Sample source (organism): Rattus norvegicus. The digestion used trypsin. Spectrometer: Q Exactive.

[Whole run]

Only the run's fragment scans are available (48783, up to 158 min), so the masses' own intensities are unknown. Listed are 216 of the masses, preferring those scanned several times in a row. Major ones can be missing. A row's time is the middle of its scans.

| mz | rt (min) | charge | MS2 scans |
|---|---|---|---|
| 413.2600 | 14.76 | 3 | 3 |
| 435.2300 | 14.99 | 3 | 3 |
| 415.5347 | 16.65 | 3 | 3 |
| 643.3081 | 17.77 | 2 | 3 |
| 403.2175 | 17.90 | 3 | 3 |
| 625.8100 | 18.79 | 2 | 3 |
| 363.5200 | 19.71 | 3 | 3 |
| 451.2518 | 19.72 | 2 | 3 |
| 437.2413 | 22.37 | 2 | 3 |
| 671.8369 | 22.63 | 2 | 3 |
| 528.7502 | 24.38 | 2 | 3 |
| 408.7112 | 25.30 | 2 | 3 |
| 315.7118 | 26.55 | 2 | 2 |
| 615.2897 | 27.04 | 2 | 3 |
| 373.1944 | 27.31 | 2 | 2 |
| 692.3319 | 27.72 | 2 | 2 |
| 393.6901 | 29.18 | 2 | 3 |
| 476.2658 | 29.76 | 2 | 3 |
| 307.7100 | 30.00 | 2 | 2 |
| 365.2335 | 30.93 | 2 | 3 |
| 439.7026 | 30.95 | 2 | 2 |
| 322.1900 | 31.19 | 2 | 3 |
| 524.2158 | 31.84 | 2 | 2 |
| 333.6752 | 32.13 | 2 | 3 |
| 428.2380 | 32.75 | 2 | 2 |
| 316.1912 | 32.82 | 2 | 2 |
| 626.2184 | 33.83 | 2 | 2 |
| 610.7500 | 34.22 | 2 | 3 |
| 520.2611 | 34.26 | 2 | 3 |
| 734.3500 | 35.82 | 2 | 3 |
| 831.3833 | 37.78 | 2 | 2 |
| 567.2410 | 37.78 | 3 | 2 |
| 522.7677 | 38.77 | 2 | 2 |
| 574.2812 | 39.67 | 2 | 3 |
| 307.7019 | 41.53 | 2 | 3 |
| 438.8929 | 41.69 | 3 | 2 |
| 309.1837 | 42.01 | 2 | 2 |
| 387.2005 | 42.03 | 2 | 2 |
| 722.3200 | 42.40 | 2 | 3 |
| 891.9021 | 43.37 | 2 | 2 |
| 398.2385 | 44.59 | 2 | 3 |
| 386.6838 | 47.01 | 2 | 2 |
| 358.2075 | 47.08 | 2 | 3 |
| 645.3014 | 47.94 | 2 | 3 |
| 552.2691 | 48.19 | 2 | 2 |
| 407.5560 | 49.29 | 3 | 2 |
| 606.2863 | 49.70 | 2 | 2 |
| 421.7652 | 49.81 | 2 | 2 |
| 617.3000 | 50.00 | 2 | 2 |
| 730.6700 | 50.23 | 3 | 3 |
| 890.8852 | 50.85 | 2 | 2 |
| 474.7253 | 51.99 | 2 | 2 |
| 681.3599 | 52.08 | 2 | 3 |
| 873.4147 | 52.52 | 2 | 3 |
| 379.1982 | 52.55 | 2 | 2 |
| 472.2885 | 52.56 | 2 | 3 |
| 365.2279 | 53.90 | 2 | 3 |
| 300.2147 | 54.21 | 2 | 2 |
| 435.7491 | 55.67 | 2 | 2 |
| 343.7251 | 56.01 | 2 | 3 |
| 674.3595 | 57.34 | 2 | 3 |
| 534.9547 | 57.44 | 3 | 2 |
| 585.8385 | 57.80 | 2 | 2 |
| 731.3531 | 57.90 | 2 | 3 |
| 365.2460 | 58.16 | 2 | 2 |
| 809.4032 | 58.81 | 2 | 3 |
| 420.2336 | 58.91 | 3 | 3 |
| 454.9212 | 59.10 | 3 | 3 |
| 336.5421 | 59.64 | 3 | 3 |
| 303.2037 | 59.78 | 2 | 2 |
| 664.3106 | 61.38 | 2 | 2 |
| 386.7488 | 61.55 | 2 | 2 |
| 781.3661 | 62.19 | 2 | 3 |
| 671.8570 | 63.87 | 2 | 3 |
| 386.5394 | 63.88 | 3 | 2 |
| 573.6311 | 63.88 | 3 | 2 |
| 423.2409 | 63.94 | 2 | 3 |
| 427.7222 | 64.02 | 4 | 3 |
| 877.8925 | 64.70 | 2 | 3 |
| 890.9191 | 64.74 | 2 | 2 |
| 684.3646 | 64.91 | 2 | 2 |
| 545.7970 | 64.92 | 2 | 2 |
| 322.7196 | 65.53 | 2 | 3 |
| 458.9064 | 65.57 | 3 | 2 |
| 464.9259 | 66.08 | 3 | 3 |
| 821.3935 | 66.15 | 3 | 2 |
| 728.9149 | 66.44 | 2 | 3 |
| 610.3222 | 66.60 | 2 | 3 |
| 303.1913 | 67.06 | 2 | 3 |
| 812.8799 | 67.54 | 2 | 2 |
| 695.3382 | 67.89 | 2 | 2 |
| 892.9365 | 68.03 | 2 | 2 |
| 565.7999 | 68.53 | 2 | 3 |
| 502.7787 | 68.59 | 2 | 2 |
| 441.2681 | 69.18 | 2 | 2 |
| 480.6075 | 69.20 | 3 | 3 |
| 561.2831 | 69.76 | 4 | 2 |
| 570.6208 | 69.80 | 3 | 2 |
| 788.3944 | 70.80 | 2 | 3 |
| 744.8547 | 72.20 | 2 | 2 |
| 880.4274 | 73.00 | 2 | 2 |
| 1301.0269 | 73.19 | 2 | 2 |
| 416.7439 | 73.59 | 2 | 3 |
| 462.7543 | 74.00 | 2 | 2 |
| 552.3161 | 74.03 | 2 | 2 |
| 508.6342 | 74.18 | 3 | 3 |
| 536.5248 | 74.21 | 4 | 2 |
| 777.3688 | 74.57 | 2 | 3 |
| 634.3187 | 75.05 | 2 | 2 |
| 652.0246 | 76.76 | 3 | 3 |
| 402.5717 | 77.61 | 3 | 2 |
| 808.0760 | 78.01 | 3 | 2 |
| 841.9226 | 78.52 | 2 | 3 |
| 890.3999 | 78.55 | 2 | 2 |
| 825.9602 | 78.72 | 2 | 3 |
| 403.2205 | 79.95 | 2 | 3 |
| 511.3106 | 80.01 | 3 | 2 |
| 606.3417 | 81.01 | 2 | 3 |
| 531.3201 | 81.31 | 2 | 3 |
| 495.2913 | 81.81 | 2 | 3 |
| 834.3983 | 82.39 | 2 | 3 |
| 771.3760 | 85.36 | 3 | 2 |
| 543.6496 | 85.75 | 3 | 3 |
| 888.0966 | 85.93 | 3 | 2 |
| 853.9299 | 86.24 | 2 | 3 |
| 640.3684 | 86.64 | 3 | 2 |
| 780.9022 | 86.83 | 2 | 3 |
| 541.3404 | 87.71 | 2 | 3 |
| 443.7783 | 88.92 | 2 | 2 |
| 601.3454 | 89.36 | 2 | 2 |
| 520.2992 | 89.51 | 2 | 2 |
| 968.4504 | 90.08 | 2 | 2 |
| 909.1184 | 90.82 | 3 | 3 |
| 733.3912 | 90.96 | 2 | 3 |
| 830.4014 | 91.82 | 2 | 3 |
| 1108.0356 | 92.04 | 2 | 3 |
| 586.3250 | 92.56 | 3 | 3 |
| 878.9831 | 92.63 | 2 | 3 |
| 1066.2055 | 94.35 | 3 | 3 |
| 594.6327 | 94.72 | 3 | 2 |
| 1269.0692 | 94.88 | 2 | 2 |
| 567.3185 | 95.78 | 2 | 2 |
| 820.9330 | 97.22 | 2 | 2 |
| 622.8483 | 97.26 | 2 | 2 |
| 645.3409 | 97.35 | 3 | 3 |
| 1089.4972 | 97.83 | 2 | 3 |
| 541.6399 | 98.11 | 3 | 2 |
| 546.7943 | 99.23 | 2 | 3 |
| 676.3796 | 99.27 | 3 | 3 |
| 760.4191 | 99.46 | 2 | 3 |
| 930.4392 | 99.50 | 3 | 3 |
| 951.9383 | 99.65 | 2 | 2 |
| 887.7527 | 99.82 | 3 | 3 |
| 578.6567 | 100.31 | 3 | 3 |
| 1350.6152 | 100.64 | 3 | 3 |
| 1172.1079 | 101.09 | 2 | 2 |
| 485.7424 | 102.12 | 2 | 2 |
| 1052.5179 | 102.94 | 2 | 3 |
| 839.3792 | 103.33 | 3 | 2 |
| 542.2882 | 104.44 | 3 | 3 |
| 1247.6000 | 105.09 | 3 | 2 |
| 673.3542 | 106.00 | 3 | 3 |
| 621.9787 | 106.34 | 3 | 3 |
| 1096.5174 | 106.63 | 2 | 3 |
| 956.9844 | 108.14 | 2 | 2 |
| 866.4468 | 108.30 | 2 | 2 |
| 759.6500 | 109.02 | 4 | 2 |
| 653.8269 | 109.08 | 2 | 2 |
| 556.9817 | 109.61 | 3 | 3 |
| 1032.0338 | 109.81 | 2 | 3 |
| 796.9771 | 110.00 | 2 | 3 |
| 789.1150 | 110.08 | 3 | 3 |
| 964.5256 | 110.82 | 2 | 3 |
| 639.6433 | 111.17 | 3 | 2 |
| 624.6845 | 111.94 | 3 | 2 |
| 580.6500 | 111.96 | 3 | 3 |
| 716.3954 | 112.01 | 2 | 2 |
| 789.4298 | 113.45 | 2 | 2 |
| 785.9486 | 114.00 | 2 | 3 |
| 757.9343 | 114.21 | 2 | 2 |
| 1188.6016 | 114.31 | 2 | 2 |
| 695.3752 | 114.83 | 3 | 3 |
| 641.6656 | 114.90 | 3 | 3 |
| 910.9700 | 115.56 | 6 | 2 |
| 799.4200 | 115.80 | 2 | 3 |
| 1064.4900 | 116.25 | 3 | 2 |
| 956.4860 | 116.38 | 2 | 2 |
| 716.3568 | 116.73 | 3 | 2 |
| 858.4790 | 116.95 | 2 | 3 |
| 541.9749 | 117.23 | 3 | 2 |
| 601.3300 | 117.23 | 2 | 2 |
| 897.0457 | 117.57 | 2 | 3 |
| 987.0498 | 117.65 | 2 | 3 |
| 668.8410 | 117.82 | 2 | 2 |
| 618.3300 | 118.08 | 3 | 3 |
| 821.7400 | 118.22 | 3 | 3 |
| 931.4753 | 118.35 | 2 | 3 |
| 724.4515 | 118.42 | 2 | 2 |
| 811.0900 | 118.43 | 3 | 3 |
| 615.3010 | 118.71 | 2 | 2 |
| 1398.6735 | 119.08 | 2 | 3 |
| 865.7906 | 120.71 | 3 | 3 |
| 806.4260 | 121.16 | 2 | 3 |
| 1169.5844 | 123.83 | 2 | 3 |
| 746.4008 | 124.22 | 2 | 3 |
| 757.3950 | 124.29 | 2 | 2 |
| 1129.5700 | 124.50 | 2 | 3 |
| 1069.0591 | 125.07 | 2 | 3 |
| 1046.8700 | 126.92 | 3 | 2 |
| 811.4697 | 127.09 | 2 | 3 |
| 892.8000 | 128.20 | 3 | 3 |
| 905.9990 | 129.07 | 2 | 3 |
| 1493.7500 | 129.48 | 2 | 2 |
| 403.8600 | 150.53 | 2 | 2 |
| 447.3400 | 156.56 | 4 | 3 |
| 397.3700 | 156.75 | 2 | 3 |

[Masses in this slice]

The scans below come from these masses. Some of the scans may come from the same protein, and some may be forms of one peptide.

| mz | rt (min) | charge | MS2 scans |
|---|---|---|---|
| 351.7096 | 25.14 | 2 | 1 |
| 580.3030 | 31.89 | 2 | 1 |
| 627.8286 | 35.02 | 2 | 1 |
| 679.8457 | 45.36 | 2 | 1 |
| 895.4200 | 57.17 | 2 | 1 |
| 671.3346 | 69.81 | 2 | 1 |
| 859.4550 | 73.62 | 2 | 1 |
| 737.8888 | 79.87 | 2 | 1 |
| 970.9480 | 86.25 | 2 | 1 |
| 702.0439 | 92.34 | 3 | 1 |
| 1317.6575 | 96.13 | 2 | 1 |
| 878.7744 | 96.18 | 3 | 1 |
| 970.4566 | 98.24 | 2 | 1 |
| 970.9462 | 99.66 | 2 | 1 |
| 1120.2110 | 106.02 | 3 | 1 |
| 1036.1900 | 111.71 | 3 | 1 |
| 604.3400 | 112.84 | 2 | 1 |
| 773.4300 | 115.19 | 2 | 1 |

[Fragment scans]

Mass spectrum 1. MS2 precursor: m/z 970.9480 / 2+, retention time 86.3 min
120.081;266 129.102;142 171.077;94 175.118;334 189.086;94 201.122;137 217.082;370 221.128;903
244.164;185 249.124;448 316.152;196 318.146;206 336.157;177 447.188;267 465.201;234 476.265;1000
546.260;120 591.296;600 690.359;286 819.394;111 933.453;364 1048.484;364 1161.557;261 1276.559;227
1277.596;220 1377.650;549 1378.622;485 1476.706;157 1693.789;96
ID: TFSEVTDLDNEVN[+0.9840]GMLR - secure, 99%
Source protein: Laminin subunit gamma-1 (Lamc1, F1MAA7)
Assigned peaks: 175.118 (y1), 476.265 (y4), 591.296 (y5), 690.359 (y6), 819.394 (y7), 933.453 (y8), 1048.484 (y9), 1161.557 (y10), 1276.559 (y11), 1377.650 (y12), 1476.706 (y13), 249.124 (b2), 336.157 (b3), 465.201 (b4), 318.146 (b3-H2O), 447.188 (b4-H2O), 546.260 (b5-H2O), 221.128 (a2), 189.086 (SE-CO internal), 217.082 (SE internal), 316.152 (SEV internal), 120.081 (immonium F)

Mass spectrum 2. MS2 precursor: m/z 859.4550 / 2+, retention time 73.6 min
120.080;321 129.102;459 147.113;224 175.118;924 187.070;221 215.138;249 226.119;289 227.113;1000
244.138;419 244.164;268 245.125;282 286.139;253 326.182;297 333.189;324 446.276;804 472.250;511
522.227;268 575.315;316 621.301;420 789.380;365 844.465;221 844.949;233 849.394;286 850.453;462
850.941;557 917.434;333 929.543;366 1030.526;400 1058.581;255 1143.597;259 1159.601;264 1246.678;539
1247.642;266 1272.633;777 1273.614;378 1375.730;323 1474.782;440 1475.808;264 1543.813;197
ID: SRVESTEQLIEIASR - secure, 99%
Source protein: Laminin subunit gamma-1 (Lamc1, F1MAA7)
Assigned peaks: 175.118 (y1), 333.189 (y3), 446.276 (y4), 575.315 (y5), 929.543 (y8), 1058.581 (y9), 1246.678 (y11), 1375.730 (y12), 1474.782 (y13), 244.138 (b2), 472.250 (b4), 789.380 (b7), 917.434 (b8), 1030.526 (b9), 1143.597 (b10), 1272.633 (b11), 1543.813 (b14), 245.125 (y2-NH3), 227.113 (b2-NH3), 326.182 (b3-NH3), 850.453 (parent-H2O^2), 850.941 (parent-NH3^2)

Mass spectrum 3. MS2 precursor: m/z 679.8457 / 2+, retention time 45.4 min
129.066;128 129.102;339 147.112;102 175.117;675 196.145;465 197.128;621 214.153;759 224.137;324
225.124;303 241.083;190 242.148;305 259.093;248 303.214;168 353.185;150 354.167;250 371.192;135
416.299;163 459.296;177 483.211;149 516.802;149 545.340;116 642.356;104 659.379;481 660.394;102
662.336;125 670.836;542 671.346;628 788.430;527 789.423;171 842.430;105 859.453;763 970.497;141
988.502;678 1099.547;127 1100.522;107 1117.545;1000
ID: QLEEAENELKR - secure, 99%
Source protein: Laminin subunit gamma-1 (Lamc1, F1MAA7)
Assigned peaks: 175.117 (y1), 303.214 (y2), 416.299 (y3), 545.340 (y4), 659.379 (y5), 788.430 (y6), 859.453 (y7), 988.502 (y8), 1117.545 (y9), 242.148 (b2), 371.192 (b3), 642.356 (y5-NH3), 842.430 (y7-NH3), 970.497 (y8-H2O), 1099.547 (y9-H2O), 1100.522 (y9-NH3), 224.137 (b2-H2O), 225.124 (b2-NH3), 353.185 (b3-H2O), 354.167 (b3-NH3), 483.211 (b4-NH3), 214.153 (a2), 670.836 (parent-H2O^2), 671.346 (parent-NH3^2), 241.083 (EE-H2O internal), 259.093 (EE internal)

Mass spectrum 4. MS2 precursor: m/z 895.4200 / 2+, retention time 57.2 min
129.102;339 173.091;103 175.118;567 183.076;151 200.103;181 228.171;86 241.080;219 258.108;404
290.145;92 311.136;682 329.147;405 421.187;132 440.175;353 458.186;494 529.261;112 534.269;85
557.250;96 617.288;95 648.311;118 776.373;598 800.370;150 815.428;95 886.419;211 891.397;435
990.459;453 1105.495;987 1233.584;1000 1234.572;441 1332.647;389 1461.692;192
ID: EAQEVKDVDQNLMDR - secure, 99%
Source protein: Laminin subunit gamma-1 (Lamc1, F1MAA7)
Assigned peaks: 175.118 (y1), 290.145 (y2), 421.187 (y3), 534.269 (y4), 648.311 (y5), 776.373 (y6), 891.397 (y7), 990.459 (y8), 1105.495 (y9), 1233.584 (y10), 617.288 (y10^2), 1332.647 (y11), 1461.692 (y12), 329.147 (b3), 458.186 (b4), 557.250 (b5), 800.370 (b7), 183.076 (b2-H2O), 311.136 (b3-H2O), 440.175 (b4-H2O), 173.091 (a2), 529.261 (a5), 886.419 (parent-H2O^2), 200.103 (AQ internal), 228.171 (VK internal), 258.108 (QE internal)

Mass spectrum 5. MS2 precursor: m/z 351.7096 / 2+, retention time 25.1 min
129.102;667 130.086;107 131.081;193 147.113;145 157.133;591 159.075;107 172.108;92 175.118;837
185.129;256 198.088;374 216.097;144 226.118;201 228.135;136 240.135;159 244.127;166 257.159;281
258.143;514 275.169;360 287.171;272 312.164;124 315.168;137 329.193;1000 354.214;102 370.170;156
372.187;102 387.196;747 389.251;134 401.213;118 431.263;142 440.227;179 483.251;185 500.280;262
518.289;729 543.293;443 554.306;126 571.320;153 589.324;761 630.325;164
ID: IASGVQK - secure, 98%
Source protein: Laminin subunit gamma-1 (Lamc1, F1MAA7)
Assigned peaks: 147.113 (y1), 275.169 (y2), 431.263 (y4), 518.289 (y5), 589.324 (y6), 185.129 (b2), 129.102 (y1-H2O), 130.086 (y1-NH3), 257.159 (y2-H2O), 258.143 (y2-NH3), 500.280 (y5-H2O), 571.320 (y6-H2O), 157.133 (a2), 198.088 (ASG-H2O internal), 216.097 (ASG internal), 226.118 (SGV-H2O internal), 244.127 (SGV internal), 372.187 (SGVQ internal)

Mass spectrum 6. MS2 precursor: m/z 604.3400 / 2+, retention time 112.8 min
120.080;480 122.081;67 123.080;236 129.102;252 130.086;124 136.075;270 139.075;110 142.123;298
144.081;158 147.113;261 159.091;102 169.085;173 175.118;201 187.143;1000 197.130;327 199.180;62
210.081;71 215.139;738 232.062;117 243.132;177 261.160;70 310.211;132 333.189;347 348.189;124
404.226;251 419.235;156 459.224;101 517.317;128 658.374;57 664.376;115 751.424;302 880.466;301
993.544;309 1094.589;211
ID: ITLESFLAWK - secure, 99%
Source protein: Zinc finger CCCH domain-containing protein 15 (Zc3h15, Q6U6G5)
Assigned peaks: 147.113 (y1), 333.189 (y2), 404.226 (y3), 517.317 (y4), 664.376 (y5), 751.424 (y6), 880.466 (y7), 993.544 (y8), 1094.589 (y9), 215.139 (b2), 129.102 (y1-H2O), 130.086 (y1-NH3), 197.130 (b2-H2O), 310.211 (b3-H2O), 187.143 (a2), 243.132 (LE internal), 261.160 (FL internal), 348.189 (SFL internal), 120.080 (immonium F), 159.091 (immonium W)

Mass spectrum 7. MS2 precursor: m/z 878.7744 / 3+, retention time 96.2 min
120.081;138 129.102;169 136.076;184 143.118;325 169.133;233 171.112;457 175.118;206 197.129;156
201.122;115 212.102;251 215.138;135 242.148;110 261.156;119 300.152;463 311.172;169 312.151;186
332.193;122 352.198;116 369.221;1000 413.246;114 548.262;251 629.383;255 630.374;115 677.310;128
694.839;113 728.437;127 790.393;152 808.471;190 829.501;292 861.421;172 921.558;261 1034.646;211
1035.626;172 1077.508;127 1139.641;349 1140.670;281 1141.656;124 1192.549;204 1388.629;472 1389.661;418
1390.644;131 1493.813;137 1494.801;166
ID: AVEIYASVAQLTPVDSEALESEANK - secure, 99%
Source protein: Laminin subunit gamma-1 (Lamc1, F1MAA7)
Assigned peaks: 261.156 (y2), 332.193 (y3), 548.262 (y5), 677.310 (y6), 790.393 (y7), 861.421 (y8), 1077.508 (y10), 1192.549 (y11), 1388.629 (y13), 694.839 (y13^2), 171.112 (b2), 300.152 (b3), 413.246 (b4), 129.102 (y1-H2O), 143.118 (a2), 136.076 (immonium Y)

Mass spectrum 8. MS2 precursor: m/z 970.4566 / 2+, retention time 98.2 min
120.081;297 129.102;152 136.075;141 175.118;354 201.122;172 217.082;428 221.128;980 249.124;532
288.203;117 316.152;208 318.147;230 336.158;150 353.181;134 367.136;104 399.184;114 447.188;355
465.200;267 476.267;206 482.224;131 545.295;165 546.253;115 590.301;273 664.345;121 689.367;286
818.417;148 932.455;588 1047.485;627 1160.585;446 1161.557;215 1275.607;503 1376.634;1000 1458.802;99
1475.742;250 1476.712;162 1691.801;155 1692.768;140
Compared with scan 1, the neutral mass is about 0.98 Da lighter. Shared peaks include that scan's b2, b3, b4, y1 and y4. Moved by the same mass: scan 1's y5 to 590.301, y6 to 689.367, y7 to 818.417, y8 to 932.455, y9 to 1047.485.
ID: TFSEVTDLDNEVNGMLR - secure, 99%
Source protein: Laminin subunit gamma-1 (Lamc1, F1MAA7)
Assigned peaks: 175.118 (y1), 288.203 (y2), 476.267 (y4), 590.301 (y5), 689.367 (y6), 818.417 (y7), 932.455 (y8), 1047.485 (y9), 1160.585 (y10), 1275.607 (y11), 1376.634 (y12), 1475.742 (y13), 1691.801 (y15), 249.124 (b2), 336.158 (b3), 465.200 (b4), 318.147 (b3-H2O), 447.188 (b4-H2O), 546.253 (b5-H2O), 221.128 (a2), 201.122 (VT internal), 217.082 (SE internal), 316.152 (SEV internal), 120.081 (immonium F)

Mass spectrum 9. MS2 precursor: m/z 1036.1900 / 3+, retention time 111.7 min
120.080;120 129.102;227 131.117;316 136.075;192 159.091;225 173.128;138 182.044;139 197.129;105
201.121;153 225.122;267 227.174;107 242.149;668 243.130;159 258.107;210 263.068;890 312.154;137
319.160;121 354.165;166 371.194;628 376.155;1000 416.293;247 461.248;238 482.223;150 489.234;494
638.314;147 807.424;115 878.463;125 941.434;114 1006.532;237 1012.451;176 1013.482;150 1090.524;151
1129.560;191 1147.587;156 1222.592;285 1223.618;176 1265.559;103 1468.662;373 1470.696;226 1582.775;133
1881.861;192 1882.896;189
ID: LQELESLIANLGTGDETVTDQAFEDRLK picked at isotope +1 - probable, 90%
Source protein: Laminin subunit gamma-1 (Lamc1, F1MAA7)
Assigned peaks: 416.293 (y3), 807.424 (y6), 878.463 (y7), 1006.532 (y8), 1222.592 (y10), 1881.861 (y17), 941.434 (y17^2), 1090.524 (y20^2), 242.149 (b2), 371.194 (b3), 129.102 (y1-H2O), 225.122 (b2-NH3), 354.165 (b3-NH3), 120.080 (immonium F)

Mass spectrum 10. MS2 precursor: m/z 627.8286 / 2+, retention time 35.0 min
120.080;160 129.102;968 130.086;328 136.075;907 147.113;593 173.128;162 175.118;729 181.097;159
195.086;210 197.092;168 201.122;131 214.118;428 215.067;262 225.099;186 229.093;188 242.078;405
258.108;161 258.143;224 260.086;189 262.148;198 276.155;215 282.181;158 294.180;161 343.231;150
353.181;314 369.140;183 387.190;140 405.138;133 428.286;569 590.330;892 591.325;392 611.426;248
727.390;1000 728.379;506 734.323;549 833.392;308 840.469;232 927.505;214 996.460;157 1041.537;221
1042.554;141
ID: VNNSLHSQISR - secure, 99%
Source protein: Laminin subunit gamma-1 (Lamc1, F1MAA7)
Assigned peaks: 175.118 (y1), 262.148 (y2), 590.330 (y5), 727.390 (y6), 840.469 (y7), 927.505 (y8), 1041.537 (y9), 214.118 (b2), 197.092 (b2-NH3)

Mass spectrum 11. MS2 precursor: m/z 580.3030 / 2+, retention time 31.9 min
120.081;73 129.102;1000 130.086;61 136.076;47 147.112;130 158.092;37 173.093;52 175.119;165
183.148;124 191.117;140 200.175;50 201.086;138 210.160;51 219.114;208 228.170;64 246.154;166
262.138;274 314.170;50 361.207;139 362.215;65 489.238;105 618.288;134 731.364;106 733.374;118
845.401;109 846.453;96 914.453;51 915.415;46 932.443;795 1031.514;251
ID: KVSNLENEAR - secure, 99%
Source protein: Laminin subunit gamma-1 (Lamc1, F1MAA7)
Assigned peaks: 175.119 (y1), 246.154 (y2), 489.238 (y4), 618.288 (y5), 731.364 (y6), 845.401 (y7), 932.443 (y8), 1031.514 (y9), 228.170 (b2), 914.453 (b8), 158.092 (y1-NH3), 915.415 (y8-NH3), 210.160 (b2-H2O), 200.175 (a2), 173.093 (EA-CO internal), 201.086 (EA internal)

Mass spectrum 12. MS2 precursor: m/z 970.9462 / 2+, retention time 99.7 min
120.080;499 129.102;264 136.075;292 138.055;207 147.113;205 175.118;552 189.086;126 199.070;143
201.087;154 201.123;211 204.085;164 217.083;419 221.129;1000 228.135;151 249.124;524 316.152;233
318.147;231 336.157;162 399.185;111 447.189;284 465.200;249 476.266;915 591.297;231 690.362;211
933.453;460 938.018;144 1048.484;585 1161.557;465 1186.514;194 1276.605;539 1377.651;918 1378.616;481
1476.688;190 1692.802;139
The same precursor as scan 1, but 13 min later. Shared peaks include that scan's y4, y5, y6, y8, y9, y10, y12 and y13.
ID: TFSEVTDLDNEVN[+0.9840]GMLR - secure, 99%
Source protein: Laminin subunit gamma-1 (Lamc1, F1MAA7)
Assigned peaks: 175.118 (y1), 476.266 (y4), 591.297 (y5), 690.362 (y6), 933.453 (y8), 1048.484 (y9), 1161.557 (y10), 1276.605 (y11), 1377.651 (y12), 1476.688 (y13), 1692.802 (y15), 249.124 (b2), 336.157 (b3), 465.200 (b4), 318.147 (b3-H2O), 447.189 (b4-H2O), 221.129 (a2), 189.086 (SE-CO internal), 199.070 (SE-H2O internal), 201.123 (VT internal), 217.083 (SE internal), 316.152 (SEV internal), 120.080 (immonium F)

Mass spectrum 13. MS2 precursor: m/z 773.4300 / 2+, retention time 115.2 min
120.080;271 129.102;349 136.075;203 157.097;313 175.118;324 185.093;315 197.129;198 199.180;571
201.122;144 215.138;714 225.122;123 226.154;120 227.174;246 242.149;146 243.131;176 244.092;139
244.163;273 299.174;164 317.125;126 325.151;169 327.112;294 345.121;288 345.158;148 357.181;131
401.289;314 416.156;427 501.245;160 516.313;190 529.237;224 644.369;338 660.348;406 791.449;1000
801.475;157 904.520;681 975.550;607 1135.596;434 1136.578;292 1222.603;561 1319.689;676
ID: LLPSC[+57.0215]ALFQDLIR - probable, 90%
Source protein: Polyprenal reductase (Srd5a3, Q5RJM1)
Assigned peaks: 175.118 (y1), 401.289 (y3), 516.313 (y4), 644.369 (y5), 791.449 (y6), 904.520 (y7), 975.550 (y8), 1135.596 (y9), 1222.603 (y10), 1319.689 (y11), 660.348 (y11^2), 227.174 (b2), 199.180 (a2), 157.097 (PS-CO internal), 185.093 (PS internal), 244.092 (QD internal), 327.112 (PSC[+57.0215]-H2O internal), 345.121 (PSC[+57.0215] internal), 345.158 (C[+57.0215]AL internal), 416.156 (PSC[+57.0215]A internal), 120.080 (immonium F)

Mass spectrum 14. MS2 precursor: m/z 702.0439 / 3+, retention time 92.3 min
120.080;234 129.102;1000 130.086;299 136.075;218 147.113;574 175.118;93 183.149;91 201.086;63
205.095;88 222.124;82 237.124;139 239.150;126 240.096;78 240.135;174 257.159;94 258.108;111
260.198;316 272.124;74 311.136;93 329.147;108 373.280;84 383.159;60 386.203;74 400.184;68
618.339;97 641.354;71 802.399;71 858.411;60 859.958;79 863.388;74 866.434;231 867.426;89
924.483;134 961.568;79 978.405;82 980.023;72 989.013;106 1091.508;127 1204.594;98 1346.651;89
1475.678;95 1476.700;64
ID: KQEAAILDYDRDIAEIIK - probable, 90%
Source protein: Laminin subunit gamma-1 (Lamc1, F1MAA7)
Assigned peaks: 147.113 (y1), 260.198 (y2), 373.280 (y3), 618.339 (y10^2), 859.958 (y15^2), 924.483 (y16^2), 257.159 (b2), 386.203 (b3), 641.354 (b6), 866.434 (b15^2), 129.102 (y1-H2O), 130.086 (y1-NH3), 980.023 (y17-NH3^2), 239.150 (b2-H2O), 240.135 (b2-NH3), 120.080 (b2-H2O^2), 201.086 (EA internal), 240.096 (QE-H2O internal), 258.108 (QE internal), 272.124 (EAA internal), 311.136 (QEA-H2O internal), 329.147 (QEA internal), 400.184 (QEAA internal), 136.075 (immonium Y)

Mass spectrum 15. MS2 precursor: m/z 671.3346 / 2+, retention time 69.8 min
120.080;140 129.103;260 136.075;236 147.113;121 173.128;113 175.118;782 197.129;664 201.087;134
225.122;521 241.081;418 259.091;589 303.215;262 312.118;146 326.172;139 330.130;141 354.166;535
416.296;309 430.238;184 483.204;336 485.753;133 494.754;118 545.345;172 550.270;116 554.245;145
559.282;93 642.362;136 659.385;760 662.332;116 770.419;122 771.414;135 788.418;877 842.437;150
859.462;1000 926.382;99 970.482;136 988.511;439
Compared with scan 3, this peptide measures about 17.02 Da lighter. Shared peaks include that scan's y1, y2, y3, y4, y5, y6, y7 and y8. Shifted by that mass: scan 3's b2 to 225.122, b3 to 354.166.
ID: [-17.0265]-QLEEAENELKR - secure, 99%
Source protein: Laminin subunit gamma-1 (Lamc1, F1MAA7)
Assigned peaks: 175.118 (y1), 303.215 (y2), 416.296 (y3), 545.345 (y4), 659.385 (y5), 788.418 (y6), 859.462 (y7), 430.238 (y7^2), 988.511 (y8), 494.754 (y8^2), 559.282 (y9^2), 225.122 (b2), 354.166 (b3), 483.204 (b4), 554.245 (b5), 926.382 (b8), 642.362 (y5-NH3), 770.419 (y6-H2O), 771.414 (y6-NH3), 842.437 (y7-NH3), 970.482 (y8-H2O), 485.753 (y8-H2O^2), 550.270 (y9-H2O^2), 197.129 (a2), 326.172 (a3), 662.332 (parent-H2O^2), 201.087 (EA internal), 241.081 (EE-H2O internal), 259.091 (EE internal), 312.118 (EEA-H2O internal), 330.130 (EEA internal)

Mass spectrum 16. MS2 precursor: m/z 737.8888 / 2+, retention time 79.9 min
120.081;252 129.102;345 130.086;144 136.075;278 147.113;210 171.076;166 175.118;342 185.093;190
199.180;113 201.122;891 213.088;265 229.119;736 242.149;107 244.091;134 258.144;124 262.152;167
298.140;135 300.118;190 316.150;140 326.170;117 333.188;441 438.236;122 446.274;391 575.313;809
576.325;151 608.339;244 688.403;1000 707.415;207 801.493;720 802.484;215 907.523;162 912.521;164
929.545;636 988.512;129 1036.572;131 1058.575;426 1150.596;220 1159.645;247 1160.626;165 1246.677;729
Against scan 2, this peptide measures about 243.13 Da lighter. The peaks in common include scan 2's y1, y3, y4, y5, y8, y9 and y11. Moved by the same mass: scan 2's b4 to 229.119 (b2 here).
ID: VESTEQLIEIASR - secure, 99%
Source protein: Laminin subunit gamma-1 (Lamc1, F1MAA7)
Assigned peaks: 175.118 (y1), 262.152 (y2), 333.188 (y3), 446.274 (y4), 575.313 (y5), 688.403 (y6), 801.493 (y7), 929.545 (y8), 1058.575 (y9), 1159.645 (y10), 1246.677 (y11), 229.119 (b2), 316.150 (b3), 912.521 (y8-NH3), 298.140 (b3-H2O), 201.122 (a2), 242.149 (QL internal)

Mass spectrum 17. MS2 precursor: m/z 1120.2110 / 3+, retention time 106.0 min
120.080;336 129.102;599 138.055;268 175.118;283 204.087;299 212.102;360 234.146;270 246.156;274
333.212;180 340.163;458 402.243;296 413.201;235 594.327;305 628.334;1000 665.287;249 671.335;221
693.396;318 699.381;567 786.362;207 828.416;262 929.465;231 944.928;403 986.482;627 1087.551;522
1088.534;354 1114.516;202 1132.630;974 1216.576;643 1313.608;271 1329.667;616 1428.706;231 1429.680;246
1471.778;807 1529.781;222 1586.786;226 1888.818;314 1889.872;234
ID: DAGADKIDWGDNAVASEITVLETGTEAPEGVAR picked at isotope +1 - secure, 98%
Source protein: CDK5 regulatory subunit-associated protein 3 (Cdk5rap3, Q9JLH7)
Assigned peaks: 175.118 (y1), 246.156 (y2), 402.243 (y4), 628.334 (y6), 699.381 (y7), 828.416 (y8), 929.465 (y9), 986.482 (y10), 1087.551 (y11), 1216.576 (y12), 1329.667 (y13), 1428.706 (y14), 1529.781 (y15), 671.335 (b7), 786.362 (b8), 665.287 (b13^2)

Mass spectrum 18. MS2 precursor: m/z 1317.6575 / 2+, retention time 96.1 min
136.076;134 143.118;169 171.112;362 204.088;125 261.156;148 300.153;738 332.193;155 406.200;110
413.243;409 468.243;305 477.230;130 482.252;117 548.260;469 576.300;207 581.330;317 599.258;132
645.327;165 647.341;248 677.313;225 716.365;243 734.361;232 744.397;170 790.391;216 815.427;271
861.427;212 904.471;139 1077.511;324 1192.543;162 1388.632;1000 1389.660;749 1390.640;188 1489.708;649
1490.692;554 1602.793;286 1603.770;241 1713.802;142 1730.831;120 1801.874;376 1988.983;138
Same neutral mass as scan 7, at another charge and at about the same time. Recurring here: scan 7's y3, y5, y6, y7, y8, y10, y11 and y13.
ID: AVEIYASVAQLTPVDSEALESEANK - secure, 99%
Source protein: Laminin subunit gamma-1 (Lamc1, F1MAA7)
Assigned peaks: 261.156 (y2), 332.193 (y3), 548.260 (y5), 677.313 (y6), 790.391 (y7), 861.427 (y8), 1077.511 (y10), 1192.543 (y11), 1388.632 (y13), 1489.708 (y14), 1602.793 (y15), 1730.831 (y16), 1801.874 (y17), 171.112 (b2), 300.153 (b3), 413.243 (b4), 576.300 (b5), 647.341 (b6), 734.361 (b7), 904.471 (b9), 1713.802 (y16-NH3), 716.365 (b7-H2O), 815.427 (b8-H2O), 143.118 (a2), 477.230 (EIYA internal), 136.076 (immonium Y)

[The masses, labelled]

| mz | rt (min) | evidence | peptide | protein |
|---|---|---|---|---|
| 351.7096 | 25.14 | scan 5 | IASGVQK | Lamc1 |
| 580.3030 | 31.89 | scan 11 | KVSNLENEAR | Lamc1 |
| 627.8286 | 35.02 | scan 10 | VNNSLHSQISR | Lamc1 |
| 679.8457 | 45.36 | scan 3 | QLEEAENELKR | Lamc1 |
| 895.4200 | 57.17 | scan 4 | EAQEVKDVDQNLMDR | Lamc1 |
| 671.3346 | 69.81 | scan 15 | [-17.0265]-QLEEAENELKR | Lamc1 |
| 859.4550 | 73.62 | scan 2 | SRVESTEQLIEIASR | Lamc1 |
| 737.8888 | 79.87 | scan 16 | VESTEQLIEIASR | Lamc1 |
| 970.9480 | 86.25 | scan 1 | TFSEVTDLDNEVN[+0.9840]GMLR | Lamc1 |
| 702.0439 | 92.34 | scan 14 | KQEAAILDYDRDIAEIIK | Lamc1 |
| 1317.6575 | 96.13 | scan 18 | AVEIYASVAQLTPVDSEALESEANK | Lamc1 |
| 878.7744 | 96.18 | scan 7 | AVEIYASVAQLTPVDSEALESEANK | Lamc1 |
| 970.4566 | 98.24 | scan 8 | TFSEVTDLDNEVNGMLR | Lamc1 |
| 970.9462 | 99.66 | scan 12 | TFSEVTDLDNEVN[+0.9840]GMLR | Lamc1 |
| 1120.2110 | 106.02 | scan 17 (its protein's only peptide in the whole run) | DAGADKIDWGDNAVASEITVLETGTEAPEGVAR picked at isotope +1 | Cdk5rap3 (rests on one peptide) |
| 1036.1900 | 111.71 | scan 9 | LQELESLIANLGTGDETVTDQAFEDRLK picked at isotope +1 | Lamc1 |
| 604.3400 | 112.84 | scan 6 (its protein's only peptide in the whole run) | ITLESFLAWK | Zc3h15 (rests on one peptide) |
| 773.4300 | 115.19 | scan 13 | LLPSC[+57.0215]ALFQDLIR | Srd5a3 |

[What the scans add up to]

- Scans 1, 2, 3, 4, 5, 7, 8, 9, 10, 11, 12, 14, 15, 16 and 18: 11 peptides of Laminin subunit gamma-1 (Lamc1, F1MAA7). These scans cover residues 1047-1074, 1086-1100, 1104-1114, 1134-1148, 1262-1286, 1430-1436, 1448-1475 and 1555-1582 of its 1607 residues.